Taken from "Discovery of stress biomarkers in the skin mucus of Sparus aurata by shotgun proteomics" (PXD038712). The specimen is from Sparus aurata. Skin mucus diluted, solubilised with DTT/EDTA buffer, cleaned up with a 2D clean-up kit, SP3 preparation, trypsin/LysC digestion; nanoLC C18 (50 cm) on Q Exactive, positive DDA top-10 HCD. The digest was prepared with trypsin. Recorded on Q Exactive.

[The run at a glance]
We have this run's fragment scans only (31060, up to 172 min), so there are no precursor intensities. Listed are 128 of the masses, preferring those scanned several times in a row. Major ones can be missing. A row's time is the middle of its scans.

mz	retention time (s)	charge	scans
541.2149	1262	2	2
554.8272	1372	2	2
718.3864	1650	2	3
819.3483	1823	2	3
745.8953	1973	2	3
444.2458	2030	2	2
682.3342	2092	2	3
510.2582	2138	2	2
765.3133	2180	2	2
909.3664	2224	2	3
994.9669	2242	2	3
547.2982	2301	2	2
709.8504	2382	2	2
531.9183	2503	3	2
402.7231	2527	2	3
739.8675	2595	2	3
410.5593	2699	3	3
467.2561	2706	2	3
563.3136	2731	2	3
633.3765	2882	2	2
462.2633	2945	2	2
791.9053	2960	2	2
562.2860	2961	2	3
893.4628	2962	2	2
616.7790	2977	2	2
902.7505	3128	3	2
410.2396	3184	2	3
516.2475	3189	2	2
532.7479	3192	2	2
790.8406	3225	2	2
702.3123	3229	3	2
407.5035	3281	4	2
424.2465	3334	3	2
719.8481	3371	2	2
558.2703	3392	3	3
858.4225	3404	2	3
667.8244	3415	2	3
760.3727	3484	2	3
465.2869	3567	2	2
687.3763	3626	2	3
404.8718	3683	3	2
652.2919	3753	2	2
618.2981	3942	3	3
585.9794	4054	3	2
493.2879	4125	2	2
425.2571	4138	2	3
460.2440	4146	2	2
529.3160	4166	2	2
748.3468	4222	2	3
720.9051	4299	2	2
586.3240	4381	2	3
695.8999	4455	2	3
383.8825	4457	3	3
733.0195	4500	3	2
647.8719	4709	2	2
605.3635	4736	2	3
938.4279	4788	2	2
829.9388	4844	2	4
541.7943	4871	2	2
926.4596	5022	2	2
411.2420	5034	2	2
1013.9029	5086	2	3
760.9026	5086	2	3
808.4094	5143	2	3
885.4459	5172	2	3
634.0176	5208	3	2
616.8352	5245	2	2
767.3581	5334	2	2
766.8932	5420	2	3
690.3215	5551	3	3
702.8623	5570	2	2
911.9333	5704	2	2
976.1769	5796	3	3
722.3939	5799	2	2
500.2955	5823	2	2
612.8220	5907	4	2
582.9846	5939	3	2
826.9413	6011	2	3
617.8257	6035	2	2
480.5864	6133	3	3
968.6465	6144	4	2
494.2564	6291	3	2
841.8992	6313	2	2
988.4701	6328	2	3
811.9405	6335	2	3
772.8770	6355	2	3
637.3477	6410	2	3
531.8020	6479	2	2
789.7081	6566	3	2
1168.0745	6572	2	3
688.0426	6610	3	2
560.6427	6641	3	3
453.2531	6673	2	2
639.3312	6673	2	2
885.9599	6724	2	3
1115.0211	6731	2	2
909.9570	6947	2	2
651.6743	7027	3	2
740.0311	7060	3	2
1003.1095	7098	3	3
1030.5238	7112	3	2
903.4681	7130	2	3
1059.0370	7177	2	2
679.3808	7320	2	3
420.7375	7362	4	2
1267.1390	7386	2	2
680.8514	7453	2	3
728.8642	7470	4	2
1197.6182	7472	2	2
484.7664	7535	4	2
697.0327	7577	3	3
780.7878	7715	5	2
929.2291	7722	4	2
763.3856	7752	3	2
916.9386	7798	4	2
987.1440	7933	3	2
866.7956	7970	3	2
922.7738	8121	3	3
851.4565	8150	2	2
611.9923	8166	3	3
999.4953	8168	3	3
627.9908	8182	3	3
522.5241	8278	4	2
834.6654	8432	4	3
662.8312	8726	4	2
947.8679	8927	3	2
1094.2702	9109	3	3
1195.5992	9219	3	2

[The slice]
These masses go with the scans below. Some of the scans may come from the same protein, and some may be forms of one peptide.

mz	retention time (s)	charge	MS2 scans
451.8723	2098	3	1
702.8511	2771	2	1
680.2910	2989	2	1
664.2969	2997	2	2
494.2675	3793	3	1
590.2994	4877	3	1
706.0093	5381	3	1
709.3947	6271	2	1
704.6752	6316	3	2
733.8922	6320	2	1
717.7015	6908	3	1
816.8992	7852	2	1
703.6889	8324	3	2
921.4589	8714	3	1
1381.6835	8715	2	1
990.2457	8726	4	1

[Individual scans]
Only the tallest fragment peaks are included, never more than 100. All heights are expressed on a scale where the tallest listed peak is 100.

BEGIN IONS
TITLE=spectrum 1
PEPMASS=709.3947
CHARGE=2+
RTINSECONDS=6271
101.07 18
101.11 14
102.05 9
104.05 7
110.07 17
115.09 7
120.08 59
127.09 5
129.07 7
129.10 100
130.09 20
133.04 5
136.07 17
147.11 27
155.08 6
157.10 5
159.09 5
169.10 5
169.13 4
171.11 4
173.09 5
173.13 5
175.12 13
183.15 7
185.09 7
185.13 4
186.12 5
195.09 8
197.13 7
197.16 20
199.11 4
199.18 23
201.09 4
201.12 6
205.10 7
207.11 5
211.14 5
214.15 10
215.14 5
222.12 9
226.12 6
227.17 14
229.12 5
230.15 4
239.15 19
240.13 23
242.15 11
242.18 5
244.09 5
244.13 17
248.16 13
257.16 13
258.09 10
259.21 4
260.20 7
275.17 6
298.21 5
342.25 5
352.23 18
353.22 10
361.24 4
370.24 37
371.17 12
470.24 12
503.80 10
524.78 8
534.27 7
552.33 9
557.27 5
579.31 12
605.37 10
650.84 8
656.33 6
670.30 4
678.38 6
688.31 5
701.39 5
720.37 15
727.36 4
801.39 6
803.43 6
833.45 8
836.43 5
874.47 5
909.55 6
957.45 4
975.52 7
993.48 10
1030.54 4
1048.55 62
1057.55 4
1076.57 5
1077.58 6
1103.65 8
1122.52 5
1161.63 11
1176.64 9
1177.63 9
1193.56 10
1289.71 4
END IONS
Ranked matches:
- KQIPC[Carbamidomethyl]IVSMLTK, probability 90%
Source protein: Caspase-3 (CASP3, A0A671VEE6)
Annotation:
m/z 101.07: Q immonium
m/z 101.11: a(1)
m/z 104.05: M immonium
m/z 129.10: y(1)-H2O
m/z 130.09: y(1)-NH3
m/z 133.04: C(cam) immonium
m/z 147.11: y(1)
m/z 230.15: y(2)-H2O
m/z 239.15: b(2)-H2O
m/z 240.13: b(2)-NH3
m/z 248.16: y(2)
m/z 257.16: b(2)
m/z 342.25: a(3)
m/z 352.23: b(3)-H2O
m/z 353.22: b(3)-NH3
m/z 361.24: y(3)
m/z 370.24: b(3)
m/z 371.17: int(IPC[Carbamidomethyl])
m/z 470.24: int(PC[Carbamidomethyl]IV)
m/z 524.78: y(9)++
m/z 557.27: int(PC[Carbamidomethyl]IVS)
m/z 579.31: y(5)
m/z 678.38: y(6)
m/z 688.31: int(PC[Carbamidomethyl]IVSM)
m/z 1030.54: y(9)-H2O
m/z 1048.55: y(9)
m/z 1057.55: b(9)
m/z 1161.63: y(10)

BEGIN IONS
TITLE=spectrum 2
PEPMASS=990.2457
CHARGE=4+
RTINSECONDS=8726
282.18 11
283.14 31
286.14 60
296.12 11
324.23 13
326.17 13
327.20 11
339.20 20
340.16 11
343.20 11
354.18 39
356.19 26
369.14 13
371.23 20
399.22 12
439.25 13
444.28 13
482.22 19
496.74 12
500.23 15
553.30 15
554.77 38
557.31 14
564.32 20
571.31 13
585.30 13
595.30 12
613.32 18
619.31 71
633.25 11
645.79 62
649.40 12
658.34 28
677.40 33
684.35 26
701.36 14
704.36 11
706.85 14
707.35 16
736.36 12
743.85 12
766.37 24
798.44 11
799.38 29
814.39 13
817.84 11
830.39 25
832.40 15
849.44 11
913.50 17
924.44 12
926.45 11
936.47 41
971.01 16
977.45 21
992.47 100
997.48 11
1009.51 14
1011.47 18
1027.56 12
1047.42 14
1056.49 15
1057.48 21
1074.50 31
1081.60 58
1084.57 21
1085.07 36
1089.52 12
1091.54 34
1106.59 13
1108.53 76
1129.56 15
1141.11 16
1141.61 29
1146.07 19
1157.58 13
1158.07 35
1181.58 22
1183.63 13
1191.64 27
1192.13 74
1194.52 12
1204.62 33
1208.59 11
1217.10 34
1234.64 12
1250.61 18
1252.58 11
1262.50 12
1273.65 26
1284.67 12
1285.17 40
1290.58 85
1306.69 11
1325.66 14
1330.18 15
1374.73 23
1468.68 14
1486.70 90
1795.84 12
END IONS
Ranked matches:
- QLTVQMMQNPQILAALQERLDGLNGSPSGYMESLPK, probability 90%
Source protein: Nucleosome assembly protein 1-like 1 (NAP1L1, A0A671YLZ0)
Annotation:
m/z 286.14: int(LDG)
m/z 326.17: b(3)-NH3
m/z 339.20: int(PQI)
m/z 340.16: int(QNP)
m/z 343.20: b(3)
m/z 399.22: int(LDGL)
m/z 444.28: y(4)
m/z 553.30: b(5)-NH3
m/z 554.77: y(10)++
m/z 701.36: b(6)
m/z 704.36: y(6)
m/z 814.39: b(7)-H2O
m/z 832.40: b(7)
m/z 849.44: y(24)+++
m/z 924.44: y(8)
m/z 1011.47: y(9)
m/z 1056.49: b(9)-H2O
m/z 1057.48: b(9)-NH3
m/z 1074.50: b(9)
m/z 1089.52: y(20)++
m/z 1108.53: y(10)
m/z 1146.07: y(21)++
m/z 1181.58: y(22)++
m/z 1208.59: y(23)-NH3++
m/z 1217.10: y(23)++
m/z 1252.58: y(12)
m/z 1273.65: y(24)++
m/z 1330.18: y(25)++

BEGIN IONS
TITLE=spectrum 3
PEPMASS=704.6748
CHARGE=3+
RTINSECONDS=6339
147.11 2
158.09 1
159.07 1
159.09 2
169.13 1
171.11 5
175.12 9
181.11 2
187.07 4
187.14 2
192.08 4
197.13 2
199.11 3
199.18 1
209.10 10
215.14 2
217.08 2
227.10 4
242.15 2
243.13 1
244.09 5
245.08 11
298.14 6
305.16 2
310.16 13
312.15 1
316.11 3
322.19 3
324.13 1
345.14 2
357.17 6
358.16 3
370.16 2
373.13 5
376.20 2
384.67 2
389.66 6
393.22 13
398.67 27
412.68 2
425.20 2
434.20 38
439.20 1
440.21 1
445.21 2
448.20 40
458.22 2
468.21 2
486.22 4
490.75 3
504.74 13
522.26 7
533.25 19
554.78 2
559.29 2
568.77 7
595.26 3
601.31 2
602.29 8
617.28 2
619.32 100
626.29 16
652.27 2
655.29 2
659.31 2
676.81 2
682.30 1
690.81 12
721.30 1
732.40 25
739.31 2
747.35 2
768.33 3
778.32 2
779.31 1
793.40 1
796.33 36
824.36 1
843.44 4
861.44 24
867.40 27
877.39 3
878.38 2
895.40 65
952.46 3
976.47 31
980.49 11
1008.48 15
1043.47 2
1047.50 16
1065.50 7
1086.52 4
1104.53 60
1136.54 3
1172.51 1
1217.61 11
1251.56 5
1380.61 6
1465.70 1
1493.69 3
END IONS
Ranked matches:
- AHDRDGSGVIGADELPEAFR, probability 99%
Source protein: Calpain small 1a (capns1a, U5YQT2)
Annotation:
m/z 158.09: y(1)-NH3
m/z 159.07: int(AD-CO)
m/z 171.11: int(IG)
m/z 175.12: y(1)
m/z 181.11: a(2)
m/z 187.07: int(AD)
m/z 199.11: int(PE-CO)
m/z 209.10: b(2)
m/z 215.14: int(EL-CO)
m/z 217.08: int(DE-CO)
m/z 227.10: int(PE)
m/z 242.15: int(IGA)
m/z 243.13: int(EL)
m/z 244.09: int(GAD)
m/z 245.08: int(DE)
m/z 298.14: int(PEA)
m/z 305.16: y(2)-NH3
m/z 310.16: y(5)++
m/z 316.11: int(ADE)
m/z 322.19: y(2)
m/z 324.13: b(3)
m/z 357.17: int(IGAD)
m/z 358.16: int(DEL)
m/z 370.16: b(7)++
m/z 373.13: int(GADE)
m/z 376.20: y(3)-NH3
m/z 389.66: b(8)-H2O++
m/z 393.22: y(3)
m/z 398.67: b(8)++
m/z 439.20: b(9)-H2O++
m/z 445.21: int(PEAF)
m/z 448.20: b(9)++
m/z 504.74: b(10)++
m/z 522.26: y(4)
m/z 533.25: b(11)++
m/z 568.77: b(12)++
m/z 595.26: b(5)
m/z 601.31: y(5)-H2O
m/z 602.29: y(5)-NH3
m/z 617.28: b(13)-H2O++
m/z 619.32: y(5)
m/z 626.29: b(13)++
m/z 652.27: b(6)
m/z 690.81: b(14)++
m/z 721.30: b(7)-H2O
m/z 732.40: y(6)
m/z 739.31: b(7)
m/z 747.35: b(15)++
m/z 768.33: a(8)
m/z 778.32: b(8)-H2O
m/z 796.33: b(8)
m/z 843.44: y(7)-H2O
m/z 861.44: y(7)
m/z 867.40: a(9)
m/z 877.39: b(9)-H2O
m/z 878.38: b(9)-NH3
m/z 895.40: b(9)
m/z 952.46: y(18)++
m/z 976.47: y(8)
m/z 980.49: a(10)
m/z 1008.48: b(10)
m/z 1047.50: y(9)
m/z 1065.50: b(11)
m/z 1086.52: y(10)-H2O
m/z 1104.53: y(10)
m/z 1136.54: b(12)
m/z 1217.61: y(11)
m/z 1251.56: b(13)
m/z 1380.61: b(14)
m/z 1465.70: a(15)
m/z 1493.69: b(15)

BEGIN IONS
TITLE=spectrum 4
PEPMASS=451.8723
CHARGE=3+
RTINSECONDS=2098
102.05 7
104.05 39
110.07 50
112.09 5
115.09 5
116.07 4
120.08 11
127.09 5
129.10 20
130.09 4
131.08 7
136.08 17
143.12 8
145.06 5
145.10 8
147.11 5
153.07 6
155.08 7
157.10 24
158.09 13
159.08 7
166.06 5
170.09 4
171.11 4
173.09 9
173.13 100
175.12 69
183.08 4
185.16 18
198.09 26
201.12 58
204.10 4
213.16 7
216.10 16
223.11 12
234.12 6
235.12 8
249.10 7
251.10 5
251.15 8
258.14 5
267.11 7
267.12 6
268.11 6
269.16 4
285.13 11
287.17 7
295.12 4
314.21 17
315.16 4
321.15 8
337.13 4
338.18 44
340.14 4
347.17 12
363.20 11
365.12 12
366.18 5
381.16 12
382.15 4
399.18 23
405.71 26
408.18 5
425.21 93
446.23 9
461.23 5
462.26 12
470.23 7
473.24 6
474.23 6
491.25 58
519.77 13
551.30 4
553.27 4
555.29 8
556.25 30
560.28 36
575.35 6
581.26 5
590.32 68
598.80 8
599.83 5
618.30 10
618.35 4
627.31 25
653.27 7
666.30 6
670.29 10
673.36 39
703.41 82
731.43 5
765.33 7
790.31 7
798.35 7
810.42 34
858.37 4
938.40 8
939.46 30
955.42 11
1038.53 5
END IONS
Ranked matches:
- NFHPSTNMSYR, probability 99%
Source protein: Caspase-3 (CASP3, A0A671VEE6)
Annotation:
m/z 104.05: M immonium
m/z 110.07: H immonium
m/z 112.09: R-NH3 immonium
m/z 120.08: F immonium
m/z 136.08: Y immonium
m/z 158.09: y(1)-NH3
m/z 175.12: y(1)
m/z 204.10: y(3)-H2O++
m/z 234.12: a(2)
m/z 321.15: y(2)-NH3
m/z 338.18: y(2)
m/z 381.16: b(3)-H2O
m/z 382.15: b(3)-NH3
m/z 399.18: b(3)
m/z 408.18: y(3)-NH3
m/z 425.21: y(3)
m/z 556.25: y(4)
m/z 653.27: y(5)-NH3
m/z 666.30: b(6)-H2O
m/z 670.29: y(5)
m/z 798.35: b(7)
m/z 858.37: y(7)
m/z 938.40: y(8)-NH3
m/z 955.42: y(8)
Looks chimeric with: VGSAVEHLNVGDR (3+), giving b(2) 157.10, b(4) 315.16, y(3) 347.17, y(4) 446.23, y(5) 560.28, y(6) 673.36, y(7) 810.42, y(8) 939.46, y(9) 1038.53

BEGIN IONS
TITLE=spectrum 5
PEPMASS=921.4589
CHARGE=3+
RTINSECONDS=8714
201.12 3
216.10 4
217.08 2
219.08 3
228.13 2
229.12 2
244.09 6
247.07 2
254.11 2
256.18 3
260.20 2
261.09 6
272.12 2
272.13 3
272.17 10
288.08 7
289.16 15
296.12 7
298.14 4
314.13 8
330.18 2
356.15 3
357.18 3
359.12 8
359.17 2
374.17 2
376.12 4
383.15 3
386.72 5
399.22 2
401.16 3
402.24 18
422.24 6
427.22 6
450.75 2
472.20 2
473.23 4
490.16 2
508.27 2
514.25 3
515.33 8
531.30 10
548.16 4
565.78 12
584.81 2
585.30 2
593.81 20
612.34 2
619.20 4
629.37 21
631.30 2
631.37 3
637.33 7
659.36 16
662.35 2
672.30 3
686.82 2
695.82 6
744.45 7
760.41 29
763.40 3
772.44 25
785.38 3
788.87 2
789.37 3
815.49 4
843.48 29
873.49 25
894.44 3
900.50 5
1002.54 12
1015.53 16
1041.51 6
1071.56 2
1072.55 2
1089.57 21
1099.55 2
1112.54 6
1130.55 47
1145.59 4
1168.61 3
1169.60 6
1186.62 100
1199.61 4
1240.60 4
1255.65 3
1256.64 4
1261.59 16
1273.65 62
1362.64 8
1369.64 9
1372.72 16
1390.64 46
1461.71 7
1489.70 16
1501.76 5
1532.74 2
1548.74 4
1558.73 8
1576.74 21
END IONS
Ranked matches:
- RVFQQLAGDDMEVSPSELMNILNR, probability 99%
Source protein: Calpain small 1a (capns1a, U5YQT2)
Annotation:
m/z 201.12: int(EV-CO)
m/z 217.08: int(SE)
m/z 219.08: int(DM-CO)
m/z 228.13: int(NI)
m/z 229.12: int(EV)
m/z 244.09: int(AGD)
m/z 247.07: int(DM)
m/z 254.11: int(SPS-H2O)
m/z 256.18: b(2)
m/z 261.09: int(ME)
m/z 272.12: int(SPS)
m/z 272.13: y(2)-NH3
m/z 288.08: int(GDD)
m/z 289.16: y(2)
m/z 296.12: int(PSE-H2O)
m/z 314.13: int(PSE)
m/z 330.18: b(5)++
m/z 357.18: int(LAGD)
m/z 359.12: int(AGDD)
m/z 359.17: int(LMN)
m/z 376.12: int(DME)
m/z 386.72: b(6)++
m/z 401.16: int(SPSE)
m/z 402.24: y(3)
m/z 422.24: b(7)++
m/z 427.22: int(PSEL)
m/z 450.75: b(8)++
m/z 508.27: b(9)++
m/z 515.33: y(4)
m/z 531.30: b(4)
m/z 565.78: b(10)++
m/z 584.81: y(10)-H2O++
m/z 585.30: y(10)-NH3++
m/z 593.81: y(10)++
m/z 612.34: y(5)-NH3
m/z 629.37: y(5)
m/z 631.30: b(11)++
m/z 631.37: a(5)
m/z 637.33: y(11)++
m/z 659.36: b(5)
m/z 672.30: int(PSELMN)
m/z 686.82: b(12)-H2O++
m/z 695.82: b(12)++
m/z 744.45: a(6)
m/z 760.41: y(6)
m/z 772.44: b(6)
m/z 788.87: b(14)++
m/z 789.37: b(14)++ isotope
m/z 815.49: a(7)
m/z 843.48: b(7)
m/z 873.49: y(7)
m/z 900.50: b(8)
m/z 1002.54: y(8)
m/z 1015.53: b(9)
m/z 1071.56: y(9)-H2O
m/z 1072.55: y(9)-H2O isotope
m/z 1089.57: y(9)
m/z 1112.54: b(10)-H2O
m/z 1130.55: b(10)
m/z 1168.61: y(10)-H2O
m/z 1169.60: y(10)-NH3
m/z 1186.62: y(10)
m/z 1255.65: y(11)-H2O
m/z 1256.64: y(11)-NH3
m/z 1261.59: b(11)
m/z 1273.65: y(11)
m/z 1362.64: a(12)
m/z 1372.72: y(12)
m/z 1390.64: b(12)
m/z 1461.71: a(13)
m/z 1489.70: b(13)
m/z 1501.76: y(13)
m/z 1548.74: a(14)
m/z 1558.73: b(14)-H2O
m/z 1576.74: b(14)

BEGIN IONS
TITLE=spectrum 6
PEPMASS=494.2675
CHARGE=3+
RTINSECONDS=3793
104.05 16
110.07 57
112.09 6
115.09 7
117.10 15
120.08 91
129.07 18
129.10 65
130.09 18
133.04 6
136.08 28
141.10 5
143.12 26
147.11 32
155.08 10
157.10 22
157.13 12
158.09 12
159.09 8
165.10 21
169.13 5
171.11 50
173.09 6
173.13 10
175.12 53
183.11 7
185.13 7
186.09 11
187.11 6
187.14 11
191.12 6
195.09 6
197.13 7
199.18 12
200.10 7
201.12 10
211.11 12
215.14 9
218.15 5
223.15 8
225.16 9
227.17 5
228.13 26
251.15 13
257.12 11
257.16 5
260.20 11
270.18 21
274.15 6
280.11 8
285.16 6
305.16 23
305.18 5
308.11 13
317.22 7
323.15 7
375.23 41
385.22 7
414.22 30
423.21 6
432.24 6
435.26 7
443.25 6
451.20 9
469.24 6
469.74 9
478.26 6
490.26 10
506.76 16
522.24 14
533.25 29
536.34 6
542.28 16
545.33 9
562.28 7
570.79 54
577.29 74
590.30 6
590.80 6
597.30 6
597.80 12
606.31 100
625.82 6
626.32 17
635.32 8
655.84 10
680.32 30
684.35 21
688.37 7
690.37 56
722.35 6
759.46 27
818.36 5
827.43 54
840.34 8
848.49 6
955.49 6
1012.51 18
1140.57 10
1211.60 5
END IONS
Ranked matches:
- LGVAGAGQHISDSLR, probability 99%
Source protein: Aldo-keto reductase family 1 member B7-like (LOC115585596, A0A671VUF3)
Annotation:
m/z 110.07: H immonium
m/z 112.09: R-NH3 immonium
m/z 129.07: int(AG)
m/z 129.10: int(GV-CO)
m/z 143.12: a(2)
m/z 157.10: int(GV)
m/z 158.09: y(1)-NH3
m/z 171.11: b(2)
m/z 173.13: int(IS-CO)
m/z 175.12: y(1)
m/z 183.11: int(IS-H2O)
m/z 186.09: int(GQ)
m/z 200.10: int(AGA)
m/z 201.12: int(IS)
m/z 223.15: int(HI-CO)
m/z 228.13: int(GVA)
m/z 251.15: int(HI)
m/z 257.12: int(AGQ)
m/z 270.18: b(3)
m/z 285.16: int(GVAG)
m/z 323.15: int(GQH)
m/z 375.23: y(3)
m/z 414.22: y(7)++
m/z 469.24: y(8)-H2O++
m/z 469.74: y(8)-NH3++
m/z 490.26: y(4)
m/z 506.76: y(9)++
m/z 542.28: y(10)++
m/z 562.28: y(11)-NH3++
m/z 570.79: y(11)++
m/z 577.29: y(5)
m/z 597.30: b(13)++
m/z 597.80: y(12)-NH3++
m/z 606.31: y(12)++
m/z 655.84: y(13)++
m/z 684.35: y(14)++
m/z 690.37: y(6)
m/z 827.43: y(7)
m/z 955.49: y(8)
m/z 1012.51: y(9)
m/z 1140.57: y(11)
m/z 1211.60: y(12)

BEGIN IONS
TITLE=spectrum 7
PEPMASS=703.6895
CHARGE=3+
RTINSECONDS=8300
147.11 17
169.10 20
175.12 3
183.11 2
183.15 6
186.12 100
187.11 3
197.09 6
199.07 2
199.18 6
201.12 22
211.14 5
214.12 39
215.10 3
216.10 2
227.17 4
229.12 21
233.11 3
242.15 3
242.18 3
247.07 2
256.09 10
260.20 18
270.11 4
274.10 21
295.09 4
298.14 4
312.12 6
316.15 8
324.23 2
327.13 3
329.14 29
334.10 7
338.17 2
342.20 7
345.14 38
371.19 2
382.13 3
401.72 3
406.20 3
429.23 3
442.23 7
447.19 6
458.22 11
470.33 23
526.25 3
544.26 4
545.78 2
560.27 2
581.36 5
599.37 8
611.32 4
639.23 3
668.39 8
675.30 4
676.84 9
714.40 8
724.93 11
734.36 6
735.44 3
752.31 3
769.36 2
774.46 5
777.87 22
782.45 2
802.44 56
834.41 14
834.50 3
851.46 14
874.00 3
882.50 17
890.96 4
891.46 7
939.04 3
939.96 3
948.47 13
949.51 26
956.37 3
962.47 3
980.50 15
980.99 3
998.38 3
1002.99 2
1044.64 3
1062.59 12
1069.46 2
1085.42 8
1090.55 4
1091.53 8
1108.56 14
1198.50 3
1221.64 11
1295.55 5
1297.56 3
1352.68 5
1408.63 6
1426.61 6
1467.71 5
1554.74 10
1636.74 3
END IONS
Ranked matches:
- NVDLLSDMLQEHDEPILK, probability 99%
Source protein: Nucleosome assembly protein 1-like 1 (NAP1L1, A0A671YLZ0)
Annotation:
m/z 147.11: y(1)
m/z 183.11: int(LS-H2O)
m/z 183.15: int(PI-CO)
m/z 186.12: a(2)
m/z 187.11: int(VD-CO)
m/z 197.09: b(2)-NH3
m/z 199.18: int(LL-CO)
m/z 201.12: int(LS)
m/z 211.14: int(PI)
m/z 214.12: b(2)
m/z 215.10: int(VD)
m/z 227.17: int(LL)
m/z 229.12: int(DL)
m/z 242.15: int(LQ)
m/z 242.18: y(2)-H2O
m/z 247.07: int(DM)
m/z 260.20: y(2)
m/z 298.14: int(LSD-H2O)
m/z 312.12: b(3)-NH3
m/z 316.15: int(LSD)
m/z 324.23: int(PIL)
m/z 329.14: b(3)
m/z 334.10: int(SDM)
m/z 342.20: int(DLL)
m/z 371.19: int(LQE)
m/z 382.13: int(EHD)
m/z 429.23: int(DLLS)
m/z 442.23: b(4)
m/z 447.19: int(LSDM)
m/z 470.33: y(4)
m/z 545.78: y(9)-H2O++
m/z 581.36: y(5)-H2O
m/z 599.37: y(5)
m/z 611.32: y(10)++
m/z 676.84: y(11)++
m/z 714.40: y(6)
m/z 734.36: y(12)++
m/z 769.36: y(13)-NH3++
m/z 777.87: y(13)++
m/z 834.41: y(14)++
m/z 851.46: y(7)
m/z 890.96: y(15)++
m/z 891.46: y(15)++ isotope
m/z 939.96: y(16)-NH3++
m/z 948.47: y(16)++
m/z 980.50: y(8)
m/z 1090.55: y(9)-H2O
m/z 1091.53: y(9)-NH3
m/z 1108.56: y(9)
m/z 1221.64: y(10)
m/z 1352.68: y(11)
m/z 1467.71: y(12)
m/z 1554.74: y(13)

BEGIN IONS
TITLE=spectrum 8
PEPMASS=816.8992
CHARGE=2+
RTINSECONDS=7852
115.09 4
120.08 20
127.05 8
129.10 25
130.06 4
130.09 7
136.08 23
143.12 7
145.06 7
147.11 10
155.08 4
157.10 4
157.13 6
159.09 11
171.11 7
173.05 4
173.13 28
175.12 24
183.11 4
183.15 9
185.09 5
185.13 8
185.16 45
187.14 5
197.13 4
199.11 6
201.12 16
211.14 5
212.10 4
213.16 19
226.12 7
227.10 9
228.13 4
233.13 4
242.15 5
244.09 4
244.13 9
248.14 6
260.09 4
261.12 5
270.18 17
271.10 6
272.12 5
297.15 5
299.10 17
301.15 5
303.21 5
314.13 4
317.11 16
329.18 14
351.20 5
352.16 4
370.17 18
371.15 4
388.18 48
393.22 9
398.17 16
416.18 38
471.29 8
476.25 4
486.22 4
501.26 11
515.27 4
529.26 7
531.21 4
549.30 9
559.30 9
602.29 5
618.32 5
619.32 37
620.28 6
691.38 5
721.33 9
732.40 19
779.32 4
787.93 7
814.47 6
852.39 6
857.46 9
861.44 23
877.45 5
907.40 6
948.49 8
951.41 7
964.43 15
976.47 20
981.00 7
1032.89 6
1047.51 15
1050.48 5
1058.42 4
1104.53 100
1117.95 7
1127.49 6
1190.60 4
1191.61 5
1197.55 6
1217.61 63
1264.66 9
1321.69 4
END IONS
Compared with scan 3, this peptide measures about 479.22 Da lighter. Shared peaks include that scan's y(3), y(5), y(6), y(7), y(8), y(9), y(10) and y(11). Shifted by that mass: that scan's b(6) to 173.05 (b(2) here), b(7) to 260.09 (b(3) here), b(8) to 317.11 (b(4) here), b(9) to 416.18 (b(5) here), b(10) to 529.26 (b(6) here).
Ranked matches:
- DGSGVIGADELPEAFR, probability 99%
Source protein: Calpain small 1a (capns1a, U5YQT2)
Annotation:
m/z 120.08: F immonium
m/z 145.06: a(2)
m/z 173.05: b(2)
m/z 175.12: y(1)
m/z 226.12: int(SGV-H2O)
m/z 242.15: int(IGA)
m/z 244.09: int(GAD)
m/z 244.13: int(SGV)
m/z 260.09: b(3)
m/z 270.18: int(GVI)
m/z 299.10: b(4)-H2O
m/z 301.15: int(GSGV)
m/z 317.11: b(4)
m/z 388.18: a(5)
m/z 393.22: y(3)
m/z 398.17: b(5)-H2O
m/z 416.18: b(5)
m/z 501.26: a(6)
m/z 529.26: b(6)
m/z 602.29: y(5)-NH3
m/z 619.32: y(5)
m/z 732.40: y(6)
m/z 861.44: y(7)
m/z 976.47: y(8)
m/z 1047.51: y(9)
m/z 1104.53: y(10)
m/z 1217.61: y(11)

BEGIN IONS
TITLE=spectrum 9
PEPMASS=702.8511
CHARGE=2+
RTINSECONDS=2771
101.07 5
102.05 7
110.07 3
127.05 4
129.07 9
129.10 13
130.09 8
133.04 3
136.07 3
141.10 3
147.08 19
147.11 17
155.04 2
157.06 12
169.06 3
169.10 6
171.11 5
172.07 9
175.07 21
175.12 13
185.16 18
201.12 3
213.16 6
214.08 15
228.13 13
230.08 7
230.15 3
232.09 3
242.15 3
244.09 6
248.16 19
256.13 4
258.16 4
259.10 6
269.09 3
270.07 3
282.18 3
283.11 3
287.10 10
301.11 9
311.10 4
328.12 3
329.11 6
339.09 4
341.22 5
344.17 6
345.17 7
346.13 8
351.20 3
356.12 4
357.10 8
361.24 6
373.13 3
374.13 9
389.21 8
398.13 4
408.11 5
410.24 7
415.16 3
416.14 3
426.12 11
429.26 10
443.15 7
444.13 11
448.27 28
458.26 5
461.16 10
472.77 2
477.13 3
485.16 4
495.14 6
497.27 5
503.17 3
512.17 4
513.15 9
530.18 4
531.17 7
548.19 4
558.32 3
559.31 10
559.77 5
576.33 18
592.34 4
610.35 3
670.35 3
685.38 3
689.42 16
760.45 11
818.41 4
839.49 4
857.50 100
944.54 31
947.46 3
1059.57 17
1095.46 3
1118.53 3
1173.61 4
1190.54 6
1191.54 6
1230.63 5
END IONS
Ranked matches:
- SSGNDSPALQSLTK, probability 99%
Source protein: Aldo-keto reductase family 1 member B7-like (LOC115585596, A0A671VUF3)
Annotation:
m/z 101.07: Q immonium
m/z 129.10: y(1)-H2O
m/z 130.09: y(1)-NH3
m/z 141.10: int(PA-CO)
m/z 147.08: a(2)
m/z 147.11: y(1)
m/z 157.06: b(2)-H2O
m/z 169.10: int(PA)
m/z 172.07: int(GN)
m/z 175.07: b(2)
m/z 201.12: int(SL)
m/z 214.08: b(3)-H2O
m/z 230.08: int(ND)
m/z 230.15: y(2)-H2O
m/z 232.09: b(3)
m/z 242.15: int(LQ)
m/z 248.16: y(2)
m/z 256.13: int(SPA)
m/z 259.10: int(SGN)
m/z 282.18: int(PAL)
m/z 287.10: int(GND)
m/z 328.12: b(4)-H2O
m/z 329.11: b(4)-NH3
m/z 346.13: b(4)
m/z 361.24: y(3)
m/z 374.13: int(SGND)
m/z 410.24: int(PALQ)
m/z 429.26: y(8)++
m/z 443.15: b(5)-H2O
m/z 444.13: b(5)-NH3
m/z 448.27: y(4)
m/z 461.16: b(5)
m/z 472.77: y(9)++
m/z 497.27: int(PALQS)
m/z 530.18: b(6)-H2O
m/z 531.17: b(6)-NH3
m/z 548.19: b(6)
m/z 558.32: y(5)-H2O
m/z 576.33: y(5)
m/z 610.35: int(PALQSL)
m/z 689.42: y(6)
m/z 760.45: y(7)
m/z 839.49: y(8)-H2O
m/z 857.50: y(8)
m/z 944.54: y(9)
m/z 1059.57: y(10)
m/z 1173.61: y(11)
m/z 1230.63: y(12)

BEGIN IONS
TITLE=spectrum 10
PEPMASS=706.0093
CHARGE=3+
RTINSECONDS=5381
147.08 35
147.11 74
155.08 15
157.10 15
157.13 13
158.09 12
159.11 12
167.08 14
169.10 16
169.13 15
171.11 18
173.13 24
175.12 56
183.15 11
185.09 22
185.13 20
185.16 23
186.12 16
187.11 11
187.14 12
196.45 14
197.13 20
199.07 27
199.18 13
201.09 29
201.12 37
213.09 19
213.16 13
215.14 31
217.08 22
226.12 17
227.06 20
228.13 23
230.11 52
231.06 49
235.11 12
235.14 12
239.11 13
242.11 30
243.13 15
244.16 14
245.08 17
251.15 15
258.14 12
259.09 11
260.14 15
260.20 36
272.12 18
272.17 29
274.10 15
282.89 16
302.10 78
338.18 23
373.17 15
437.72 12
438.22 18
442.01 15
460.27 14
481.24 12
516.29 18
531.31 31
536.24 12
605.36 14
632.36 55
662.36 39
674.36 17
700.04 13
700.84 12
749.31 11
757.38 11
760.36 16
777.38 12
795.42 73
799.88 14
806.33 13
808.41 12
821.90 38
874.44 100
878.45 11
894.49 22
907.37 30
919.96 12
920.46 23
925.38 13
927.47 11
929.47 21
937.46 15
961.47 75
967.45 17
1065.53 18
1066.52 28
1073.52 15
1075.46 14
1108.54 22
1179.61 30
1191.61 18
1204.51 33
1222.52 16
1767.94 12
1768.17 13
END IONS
Ranked matches:
- EDAEELHTPAEVYTAAELK, probability 99%
Source protein: Proteasome assembly chaperone 2 (PSMG2, A0A671TPV9)
Annotation:
m/z 147.11: y(1)
m/z 217.08: a(2)
m/z 227.06: b(2)-H2O
m/z 245.08: b(2)
m/z 260.20: y(2)
m/z 272.12: int(AAE)
m/z 373.17: int(TAAE)
m/z 460.27: y(4)
m/z 481.24: int(ELHT)
m/z 531.31: y(5)
m/z 632.36: y(6)
m/z 795.42: y(7)
m/z 806.33: b(7)-H2O
m/z 894.49: y(8)
m/z 907.37: b(8)-H2O
m/z 925.38: b(8)
m/z 927.47: y(17)-H2O++
m/z 1075.46: b(10)-H2O
m/z 1191.61: y(11)
m/z 1204.51: b(11)-H2O
m/z 1222.52: b(11)

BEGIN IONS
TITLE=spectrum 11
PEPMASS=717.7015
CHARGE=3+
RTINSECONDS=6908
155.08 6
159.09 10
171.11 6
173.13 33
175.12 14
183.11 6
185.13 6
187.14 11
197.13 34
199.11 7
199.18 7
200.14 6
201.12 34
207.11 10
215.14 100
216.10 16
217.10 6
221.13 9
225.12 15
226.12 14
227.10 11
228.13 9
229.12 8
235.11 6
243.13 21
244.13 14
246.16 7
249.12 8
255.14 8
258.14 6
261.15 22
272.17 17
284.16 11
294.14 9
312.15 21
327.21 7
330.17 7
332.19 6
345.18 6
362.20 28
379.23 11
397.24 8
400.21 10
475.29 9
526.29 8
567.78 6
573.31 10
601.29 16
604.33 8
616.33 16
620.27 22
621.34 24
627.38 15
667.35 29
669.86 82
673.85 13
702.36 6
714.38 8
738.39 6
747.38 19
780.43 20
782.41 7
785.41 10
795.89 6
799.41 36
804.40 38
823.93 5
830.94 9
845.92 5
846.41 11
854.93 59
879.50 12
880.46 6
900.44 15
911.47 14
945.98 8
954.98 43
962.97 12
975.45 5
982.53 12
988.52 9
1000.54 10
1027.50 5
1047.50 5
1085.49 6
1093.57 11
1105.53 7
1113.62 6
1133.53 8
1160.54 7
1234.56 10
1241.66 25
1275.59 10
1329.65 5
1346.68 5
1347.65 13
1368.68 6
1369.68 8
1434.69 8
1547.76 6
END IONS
Ranked matches:
- ELSLTNFDTQRLEEITNK, probability 99%
Source protein: Aldo-keto reductase family 1 member B7-like (LOC115585596, A0A671VUF3)
Annotation:
m/z 215.14: a(2)
m/z 225.12: b(2)-H2O
m/z 243.13: b(2)
m/z 244.13: y(2)-NH3
m/z 261.15: y(2)
m/z 312.15: b(3)-H2O
m/z 330.17: b(3)
m/z 345.18: y(3)-NH3
m/z 362.20: y(3)
m/z 475.29: y(4)
m/z 526.29: b(5)-H2O
m/z 604.33: y(5)
m/z 616.33: y(10)++
m/z 673.85: y(11)++
m/z 747.38: y(12)++
m/z 795.89: y(13)-NH3++
m/z 804.40: y(13)++
m/z 845.92: y(14)-H2O++
m/z 846.41: y(14)-NH3++
m/z 854.93: y(14)++
m/z 911.47: y(15)++
m/z 945.98: b(16)++
m/z 954.98: y(16)++
m/z 1329.65: y(11)-NH3
m/z 1346.68: y(11)
m/z 1547.76: b(13)

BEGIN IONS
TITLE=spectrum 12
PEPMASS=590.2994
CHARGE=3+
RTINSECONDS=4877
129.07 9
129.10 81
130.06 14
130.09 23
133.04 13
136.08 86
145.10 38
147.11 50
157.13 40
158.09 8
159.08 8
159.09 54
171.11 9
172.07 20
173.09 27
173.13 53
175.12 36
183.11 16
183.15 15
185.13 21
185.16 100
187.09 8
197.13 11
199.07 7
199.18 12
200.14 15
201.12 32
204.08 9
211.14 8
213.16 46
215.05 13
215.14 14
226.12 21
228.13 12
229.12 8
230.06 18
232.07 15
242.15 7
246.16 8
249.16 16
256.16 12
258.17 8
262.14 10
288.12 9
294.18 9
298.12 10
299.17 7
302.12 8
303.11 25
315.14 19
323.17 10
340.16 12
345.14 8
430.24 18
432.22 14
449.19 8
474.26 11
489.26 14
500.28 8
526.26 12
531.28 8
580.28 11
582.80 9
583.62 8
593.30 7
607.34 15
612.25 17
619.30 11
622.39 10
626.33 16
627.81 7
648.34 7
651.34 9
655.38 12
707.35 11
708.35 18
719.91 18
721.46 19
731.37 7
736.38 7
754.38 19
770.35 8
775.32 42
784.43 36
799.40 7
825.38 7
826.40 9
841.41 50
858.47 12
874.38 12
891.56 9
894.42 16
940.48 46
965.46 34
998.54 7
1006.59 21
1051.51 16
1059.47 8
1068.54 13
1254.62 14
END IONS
Ranked matches:
- VLNGMWQVSGAHGAVDK, probability 99%
Source protein: Aldo-keto reductase family 1 member B7-like (LOC115585596, A0A671VUF3)
Annotation:
m/z 129.10: y(1)-H2O
m/z 130.09: y(1)-NH3
m/z 147.11: y(1)
m/z 159.09: W immonium
m/z 185.16: a(2)
m/z 213.16: b(2)
m/z 228.13: int(GAV)
m/z 262.14: y(2)
m/z 303.11: int(NGM)
m/z 489.26: y(5)
m/z 526.26: y(11)-NH3++
m/z 619.30: y(12)-NH3++
m/z 626.33: y(6)
m/z 627.81: y(12)++
m/z 754.38: y(8)
m/z 770.35: y(15)-NH3++
m/z 826.40: y(16)-H2O++
m/z 841.41: y(9)
m/z 940.48: y(10)
m/z 1051.51: y(11)-NH3
m/z 1068.54: y(11)
m/z 1254.62: y(12)

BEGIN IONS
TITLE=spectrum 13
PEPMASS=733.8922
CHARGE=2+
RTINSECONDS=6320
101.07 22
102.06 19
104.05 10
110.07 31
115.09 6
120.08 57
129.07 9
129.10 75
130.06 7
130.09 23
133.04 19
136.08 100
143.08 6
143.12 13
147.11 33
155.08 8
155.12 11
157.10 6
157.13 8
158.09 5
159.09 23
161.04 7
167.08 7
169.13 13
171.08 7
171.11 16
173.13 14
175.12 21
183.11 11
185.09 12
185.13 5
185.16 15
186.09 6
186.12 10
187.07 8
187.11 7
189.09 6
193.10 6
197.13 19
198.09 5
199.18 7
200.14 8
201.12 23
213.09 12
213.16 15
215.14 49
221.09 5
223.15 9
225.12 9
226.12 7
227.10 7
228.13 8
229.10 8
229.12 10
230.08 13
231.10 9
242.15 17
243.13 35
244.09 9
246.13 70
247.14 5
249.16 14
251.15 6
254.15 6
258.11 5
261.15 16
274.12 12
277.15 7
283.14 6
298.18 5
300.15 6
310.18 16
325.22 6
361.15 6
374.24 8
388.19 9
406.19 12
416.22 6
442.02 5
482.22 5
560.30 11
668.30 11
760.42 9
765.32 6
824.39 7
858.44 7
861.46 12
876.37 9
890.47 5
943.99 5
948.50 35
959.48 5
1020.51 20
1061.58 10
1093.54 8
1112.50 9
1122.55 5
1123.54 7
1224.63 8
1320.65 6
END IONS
Ranked matches:
- ELYLSTSLGELNK, probability 99%
Source protein: Ubiquitin carboxyl-terminal hydrolase 8 (USP8, A0A671Y1Z4)
Annotation:
m/z 102.06: a(1)
m/z 129.10: y(1)-H2O
m/z 130.09: y(1)-NH3
m/z 136.08: Y immonium
m/z 147.11: y(1)
m/z 215.14: a(2)
m/z 225.12: b(2)-H2O
m/z 243.13: b(2)
m/z 261.15: y(2)
m/z 300.15: int(LGE)
m/z 374.24: y(3)
m/z 388.19: b(3)-H2O
m/z 406.19: b(3)
m/z 560.30: y(5)
m/z 760.42: y(7)
m/z 861.46: y(8)
m/z 948.50: y(9)
m/z 1061.58: y(10)
m/z 1093.54: b(10)
m/z 1224.63: y(11)
m/z 1320.65: b(12)

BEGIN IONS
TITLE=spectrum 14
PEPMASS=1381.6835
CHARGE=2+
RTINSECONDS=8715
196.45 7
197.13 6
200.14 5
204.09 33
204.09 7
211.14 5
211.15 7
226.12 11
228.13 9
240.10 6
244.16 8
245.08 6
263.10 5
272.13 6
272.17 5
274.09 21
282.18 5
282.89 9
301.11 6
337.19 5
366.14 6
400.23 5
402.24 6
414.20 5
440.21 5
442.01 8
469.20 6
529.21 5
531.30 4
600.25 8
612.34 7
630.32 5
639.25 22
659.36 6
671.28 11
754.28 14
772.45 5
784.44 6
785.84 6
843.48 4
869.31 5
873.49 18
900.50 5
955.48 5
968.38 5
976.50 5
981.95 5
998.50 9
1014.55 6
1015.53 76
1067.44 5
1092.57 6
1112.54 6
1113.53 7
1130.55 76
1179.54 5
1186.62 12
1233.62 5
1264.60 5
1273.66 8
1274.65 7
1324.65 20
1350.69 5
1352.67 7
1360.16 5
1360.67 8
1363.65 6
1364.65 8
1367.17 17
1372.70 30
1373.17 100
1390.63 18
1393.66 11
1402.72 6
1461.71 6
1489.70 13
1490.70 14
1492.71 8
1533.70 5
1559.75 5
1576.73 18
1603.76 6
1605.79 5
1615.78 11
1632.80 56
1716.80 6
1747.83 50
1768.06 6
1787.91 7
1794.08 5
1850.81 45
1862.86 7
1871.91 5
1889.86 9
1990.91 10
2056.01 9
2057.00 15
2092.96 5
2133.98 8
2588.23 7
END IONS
Same neutral mass as scan 5, at another charge and at about the same time. Shared peaks include that scan's b(10), b(12), b(13), b(14), y(3), y(7), y(10) and y(11).
Ranked matches:
- RVFQQLAGDDMEVSPSELMNILNR, probability 99%
Source protein: Calpain small 1a (capns1a, U5YQT2)
Annotation:
m/z 200.14: int(NI-CO)
m/z 228.13: int(NI)
m/z 272.13: y(2)-NH3
m/z 402.24: y(3)
m/z 531.30: b(4)
m/z 612.34: y(5)-NH3
m/z 659.36: b(5)
m/z 772.45: b(6)
m/z 843.48: b(7)
m/z 873.49: y(7)
m/z 900.50: b(8)
m/z 998.50: b(9)-NH3
m/z 1015.53: b(9)
m/z 1112.54: b(10)-H2O
m/z 1113.53: b(10)-NH3
m/z 1130.55: b(10)
m/z 1186.62: y(10)
m/z 1273.66: y(11)
m/z 1373.17: precursor-NH3++
m/z 1390.63: b(12)
m/z 1461.71: a(13)
m/z 1489.70: b(13)
m/z 1490.70: b(13) isotope
m/z 1576.73: b(14)
m/z 1615.78: y(14)-NH3
m/z 1632.80: y(14)
m/z 1747.83: y(15)
m/z 1862.86: y(16)
m/z 1889.86: b(17)
m/z 1990.91: y(18)
m/z 2133.98: b(19)
m/z 2588.23: b(23)

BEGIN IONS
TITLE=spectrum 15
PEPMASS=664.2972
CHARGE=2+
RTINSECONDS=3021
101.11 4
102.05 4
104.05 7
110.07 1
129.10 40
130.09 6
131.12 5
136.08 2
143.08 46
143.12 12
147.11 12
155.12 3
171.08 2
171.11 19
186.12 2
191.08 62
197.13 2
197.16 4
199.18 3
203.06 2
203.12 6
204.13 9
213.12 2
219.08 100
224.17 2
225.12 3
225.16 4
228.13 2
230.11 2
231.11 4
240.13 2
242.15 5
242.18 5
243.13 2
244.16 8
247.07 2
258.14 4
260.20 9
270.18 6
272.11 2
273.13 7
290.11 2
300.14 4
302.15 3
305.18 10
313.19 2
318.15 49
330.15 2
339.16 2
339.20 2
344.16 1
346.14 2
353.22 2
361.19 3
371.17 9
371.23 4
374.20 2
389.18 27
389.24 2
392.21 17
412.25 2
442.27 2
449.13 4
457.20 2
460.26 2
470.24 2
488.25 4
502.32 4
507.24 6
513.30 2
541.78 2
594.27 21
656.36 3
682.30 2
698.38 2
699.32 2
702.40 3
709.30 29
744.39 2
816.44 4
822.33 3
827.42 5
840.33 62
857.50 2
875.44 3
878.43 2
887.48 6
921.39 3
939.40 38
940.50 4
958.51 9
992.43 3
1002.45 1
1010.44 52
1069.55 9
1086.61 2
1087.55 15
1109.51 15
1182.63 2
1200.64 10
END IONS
Ranked matches:
- SMVAVMDSDSTGK, probability 99%
Source protein: Calpain small 1a (capns1a, U5YQT2)
Annotation:
m/z 101.11: K immonium
m/z 104.05: M immonium
m/z 129.10: y(1)-H2O
m/z 130.09: y(1)-NH3
m/z 143.12: int(VA-CO)
m/z 147.11: y(1)
m/z 171.11: int(VA)
m/z 186.12: y(2)-H2O
m/z 191.08: a(2)
m/z 203.06: int(DS)
m/z 203.12: int(MV-CO)
m/z 204.13: y(2)
m/z 219.08: b(2)
m/z 231.11: int(MV)
m/z 247.07: int(MD)
m/z 270.18: int(VAV)
m/z 300.14: b(3)-H2O
m/z 302.15: int(MVA)
m/z 305.18: y(3)
m/z 318.15: b(3)
m/z 346.14: int(VMD)
m/z 361.19: a(4)
m/z 371.17: b(4)-H2O
m/z 374.20: y(4)-H2O
m/z 389.18: b(4)
m/z 392.21: y(4)
m/z 449.13: int(MDSD)
m/z 460.26: a(5)
m/z 470.24: b(5)-H2O
m/z 488.25: b(5)
m/z 507.24: y(5)
m/z 594.27: y(6)
m/z 709.30: y(7)
m/z 822.33: y(8)-H2O
m/z 840.33: y(8)
m/z 921.39: y(9)-H2O
m/z 939.40: y(9)
m/z 992.43: y(10)-H2O
m/z 1010.44: y(10)
m/z 1109.51: y(11)
Looks chimeric with: KLEAANAELELK (2+), giving b(2) 242.18, y(2) 260.20, b(3) 371.23, y(3) 389.24, b(4) 442.27, y(4) 502.32, b(5) 513.30, b(7) 698.38, y(6) 702.40, y(7) 816.44, b(8) 827.42, y(8) 887.48, b(9) 940.50, y(9) 958.51, b(10) 1069.55, y(10) 1087.55, b(11) 1182.63, y(11) 1200.64

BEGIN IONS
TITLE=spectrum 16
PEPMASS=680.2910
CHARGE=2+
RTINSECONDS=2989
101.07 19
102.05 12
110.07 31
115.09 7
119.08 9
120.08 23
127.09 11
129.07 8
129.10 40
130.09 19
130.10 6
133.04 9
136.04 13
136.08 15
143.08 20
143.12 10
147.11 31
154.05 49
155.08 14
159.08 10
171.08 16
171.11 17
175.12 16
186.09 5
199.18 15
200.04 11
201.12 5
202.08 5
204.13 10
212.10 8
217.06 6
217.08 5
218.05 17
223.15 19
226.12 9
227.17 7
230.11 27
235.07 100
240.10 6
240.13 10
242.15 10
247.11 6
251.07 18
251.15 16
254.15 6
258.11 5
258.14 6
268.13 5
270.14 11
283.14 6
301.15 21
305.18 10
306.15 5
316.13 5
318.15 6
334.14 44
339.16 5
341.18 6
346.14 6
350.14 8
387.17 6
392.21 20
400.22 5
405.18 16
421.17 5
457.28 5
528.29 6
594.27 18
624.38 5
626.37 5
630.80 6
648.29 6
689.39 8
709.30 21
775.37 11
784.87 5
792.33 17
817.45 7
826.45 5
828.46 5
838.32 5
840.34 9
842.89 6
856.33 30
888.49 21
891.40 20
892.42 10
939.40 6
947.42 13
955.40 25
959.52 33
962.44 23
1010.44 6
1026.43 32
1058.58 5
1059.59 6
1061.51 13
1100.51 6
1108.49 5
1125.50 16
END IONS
Compared with scan 15, this peptide measures about 31.99 Da heavier. The peaks in common include that scan's y(1), y(2), y(3), y(4), y(6) and y(7).
Ranked matches:
- SM[Oxidation]VAVM[Oxidation]DSDSTGK, probability 99%
Source protein: Calpain small 1a (capns1a, U5YQT2)
Annotation:
m/z 129.10: y(1)-H2O
m/z 130.09: y(1)-NH3
m/z 147.11: y(1)
m/z 171.08: b(2)-CH4SO
m/z 204.13: y(2)
m/z 217.06: b(2)-H2O
m/z 235.07: b(2)
m/z 270.14: b(3)-CH4SO
m/z 305.18: y(3)
m/z 306.15: a(3)
m/z 316.13: b(3)-H2O
m/z 318.15: int(M[Oxidation]VA)
m/z 334.14: b(3)
m/z 341.18: b(4)-CH4SO
m/z 387.17: b(4)-H2O
m/z 392.21: y(4)
m/z 405.18: b(4)
m/z 594.27: y(6)
m/z 648.29: precursor-CH4SO++
m/z 709.30: y(7)
m/z 792.33: y(8)-CH4SO
m/z 838.32: y(8)-H2O
m/z 856.33: y(8)
m/z 891.40: y(9)-CH4SO
m/z 955.40: y(9)
m/z 962.44: y(10)-CH4SO
m/z 1026.43: y(10)
m/z 1061.51: y(11)-CH4SO
m/z 1125.50: y(11)
Looks chimeric with: TGAAVAAQSSILNR (2+), giving b(2) 159.08, y(1) 175.12, b(3) 230.11, b(4) 301.15, b(5) 400.22, y(6) 689.39, y(7) 817.45, y(8) 888.49, y(9) 959.52, y(10) 1058.58

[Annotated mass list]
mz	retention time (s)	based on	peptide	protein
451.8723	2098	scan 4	NFHPSTNMSYR	CASP3
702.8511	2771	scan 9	SSGNDSPALQSLTK	Aldo-keto reductase family 1 member B7-like (A0A671VUF3)
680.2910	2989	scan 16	SM[Oxidation]VAVM[Oxidation]DSDSTGK	capns1a
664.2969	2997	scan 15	SMVAVMDSDSTGK	capns1a
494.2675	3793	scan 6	LGVAGAGQHISDSLR	Aldo-keto reductase family 1 member B7-like (A0A671VUF3)
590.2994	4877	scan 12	VLNGMWQVSGAHGAVDK	Aldo-keto reductase family 1 member B7-like (A0A671VUF3)
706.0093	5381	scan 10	EDAEELHTPAEVYTAAELK	PSMG2
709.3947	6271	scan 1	KQIPC[Carbamidomethyl]IVSMLTK	CASP3
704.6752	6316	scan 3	AHDRDGSGVIGADELPEAFR	capns1a
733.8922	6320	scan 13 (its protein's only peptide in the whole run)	ELYLSTSLGELNK	USP8 (rests on one peptide)
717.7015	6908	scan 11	ELSLTNFDTQRLEEITNK	Aldo-keto reductase family 1 member B7-like (A0A671VUF3)
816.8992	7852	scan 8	DGSGVIGADELPEAFR	capns1a
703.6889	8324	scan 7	NVDLLSDMLQEHDEPILK	NAP1L1
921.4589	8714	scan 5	RVFQQLAGDDMEVSPSELMNILNR	capns1a
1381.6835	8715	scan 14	RVFQQLAGDDMEVSPSELMNILNR	capns1a
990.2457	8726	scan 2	QLTVQMMQNPQILAALQERLDGLNGSPSGYMESLPK	NAP1L1

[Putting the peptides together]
- Scans 1 and 4: 2 peptides of Caspase-3 (CASP3, A0A671VEE6). These scans cover residues 69-79 and 273-284 of its 290 residues.
- Scans 2 and 7: 2 peptides of Nucleosome assembly protein 1-like 1 (NAP1L1, A0A671YLZ0). These scans cover residues 38-73 and 182-199 of its 398 residues.
- Scans 3, 5, 8, 14, 15 and 16: 4 peptides of Calpain small 1a (capns1a, U5YQT2). These scans cover residues 51-74, 94-106 and 128-147 of its 216 residues.
- Scans 6, 9, 11 and 12: 4 peptides of Aldo-keto reductase family 1 member B7-like (LOC115585596, A0A671VUF3). These scans cover residues 18-34, 76-89, 151-168 and 290-304 of its 343 residues.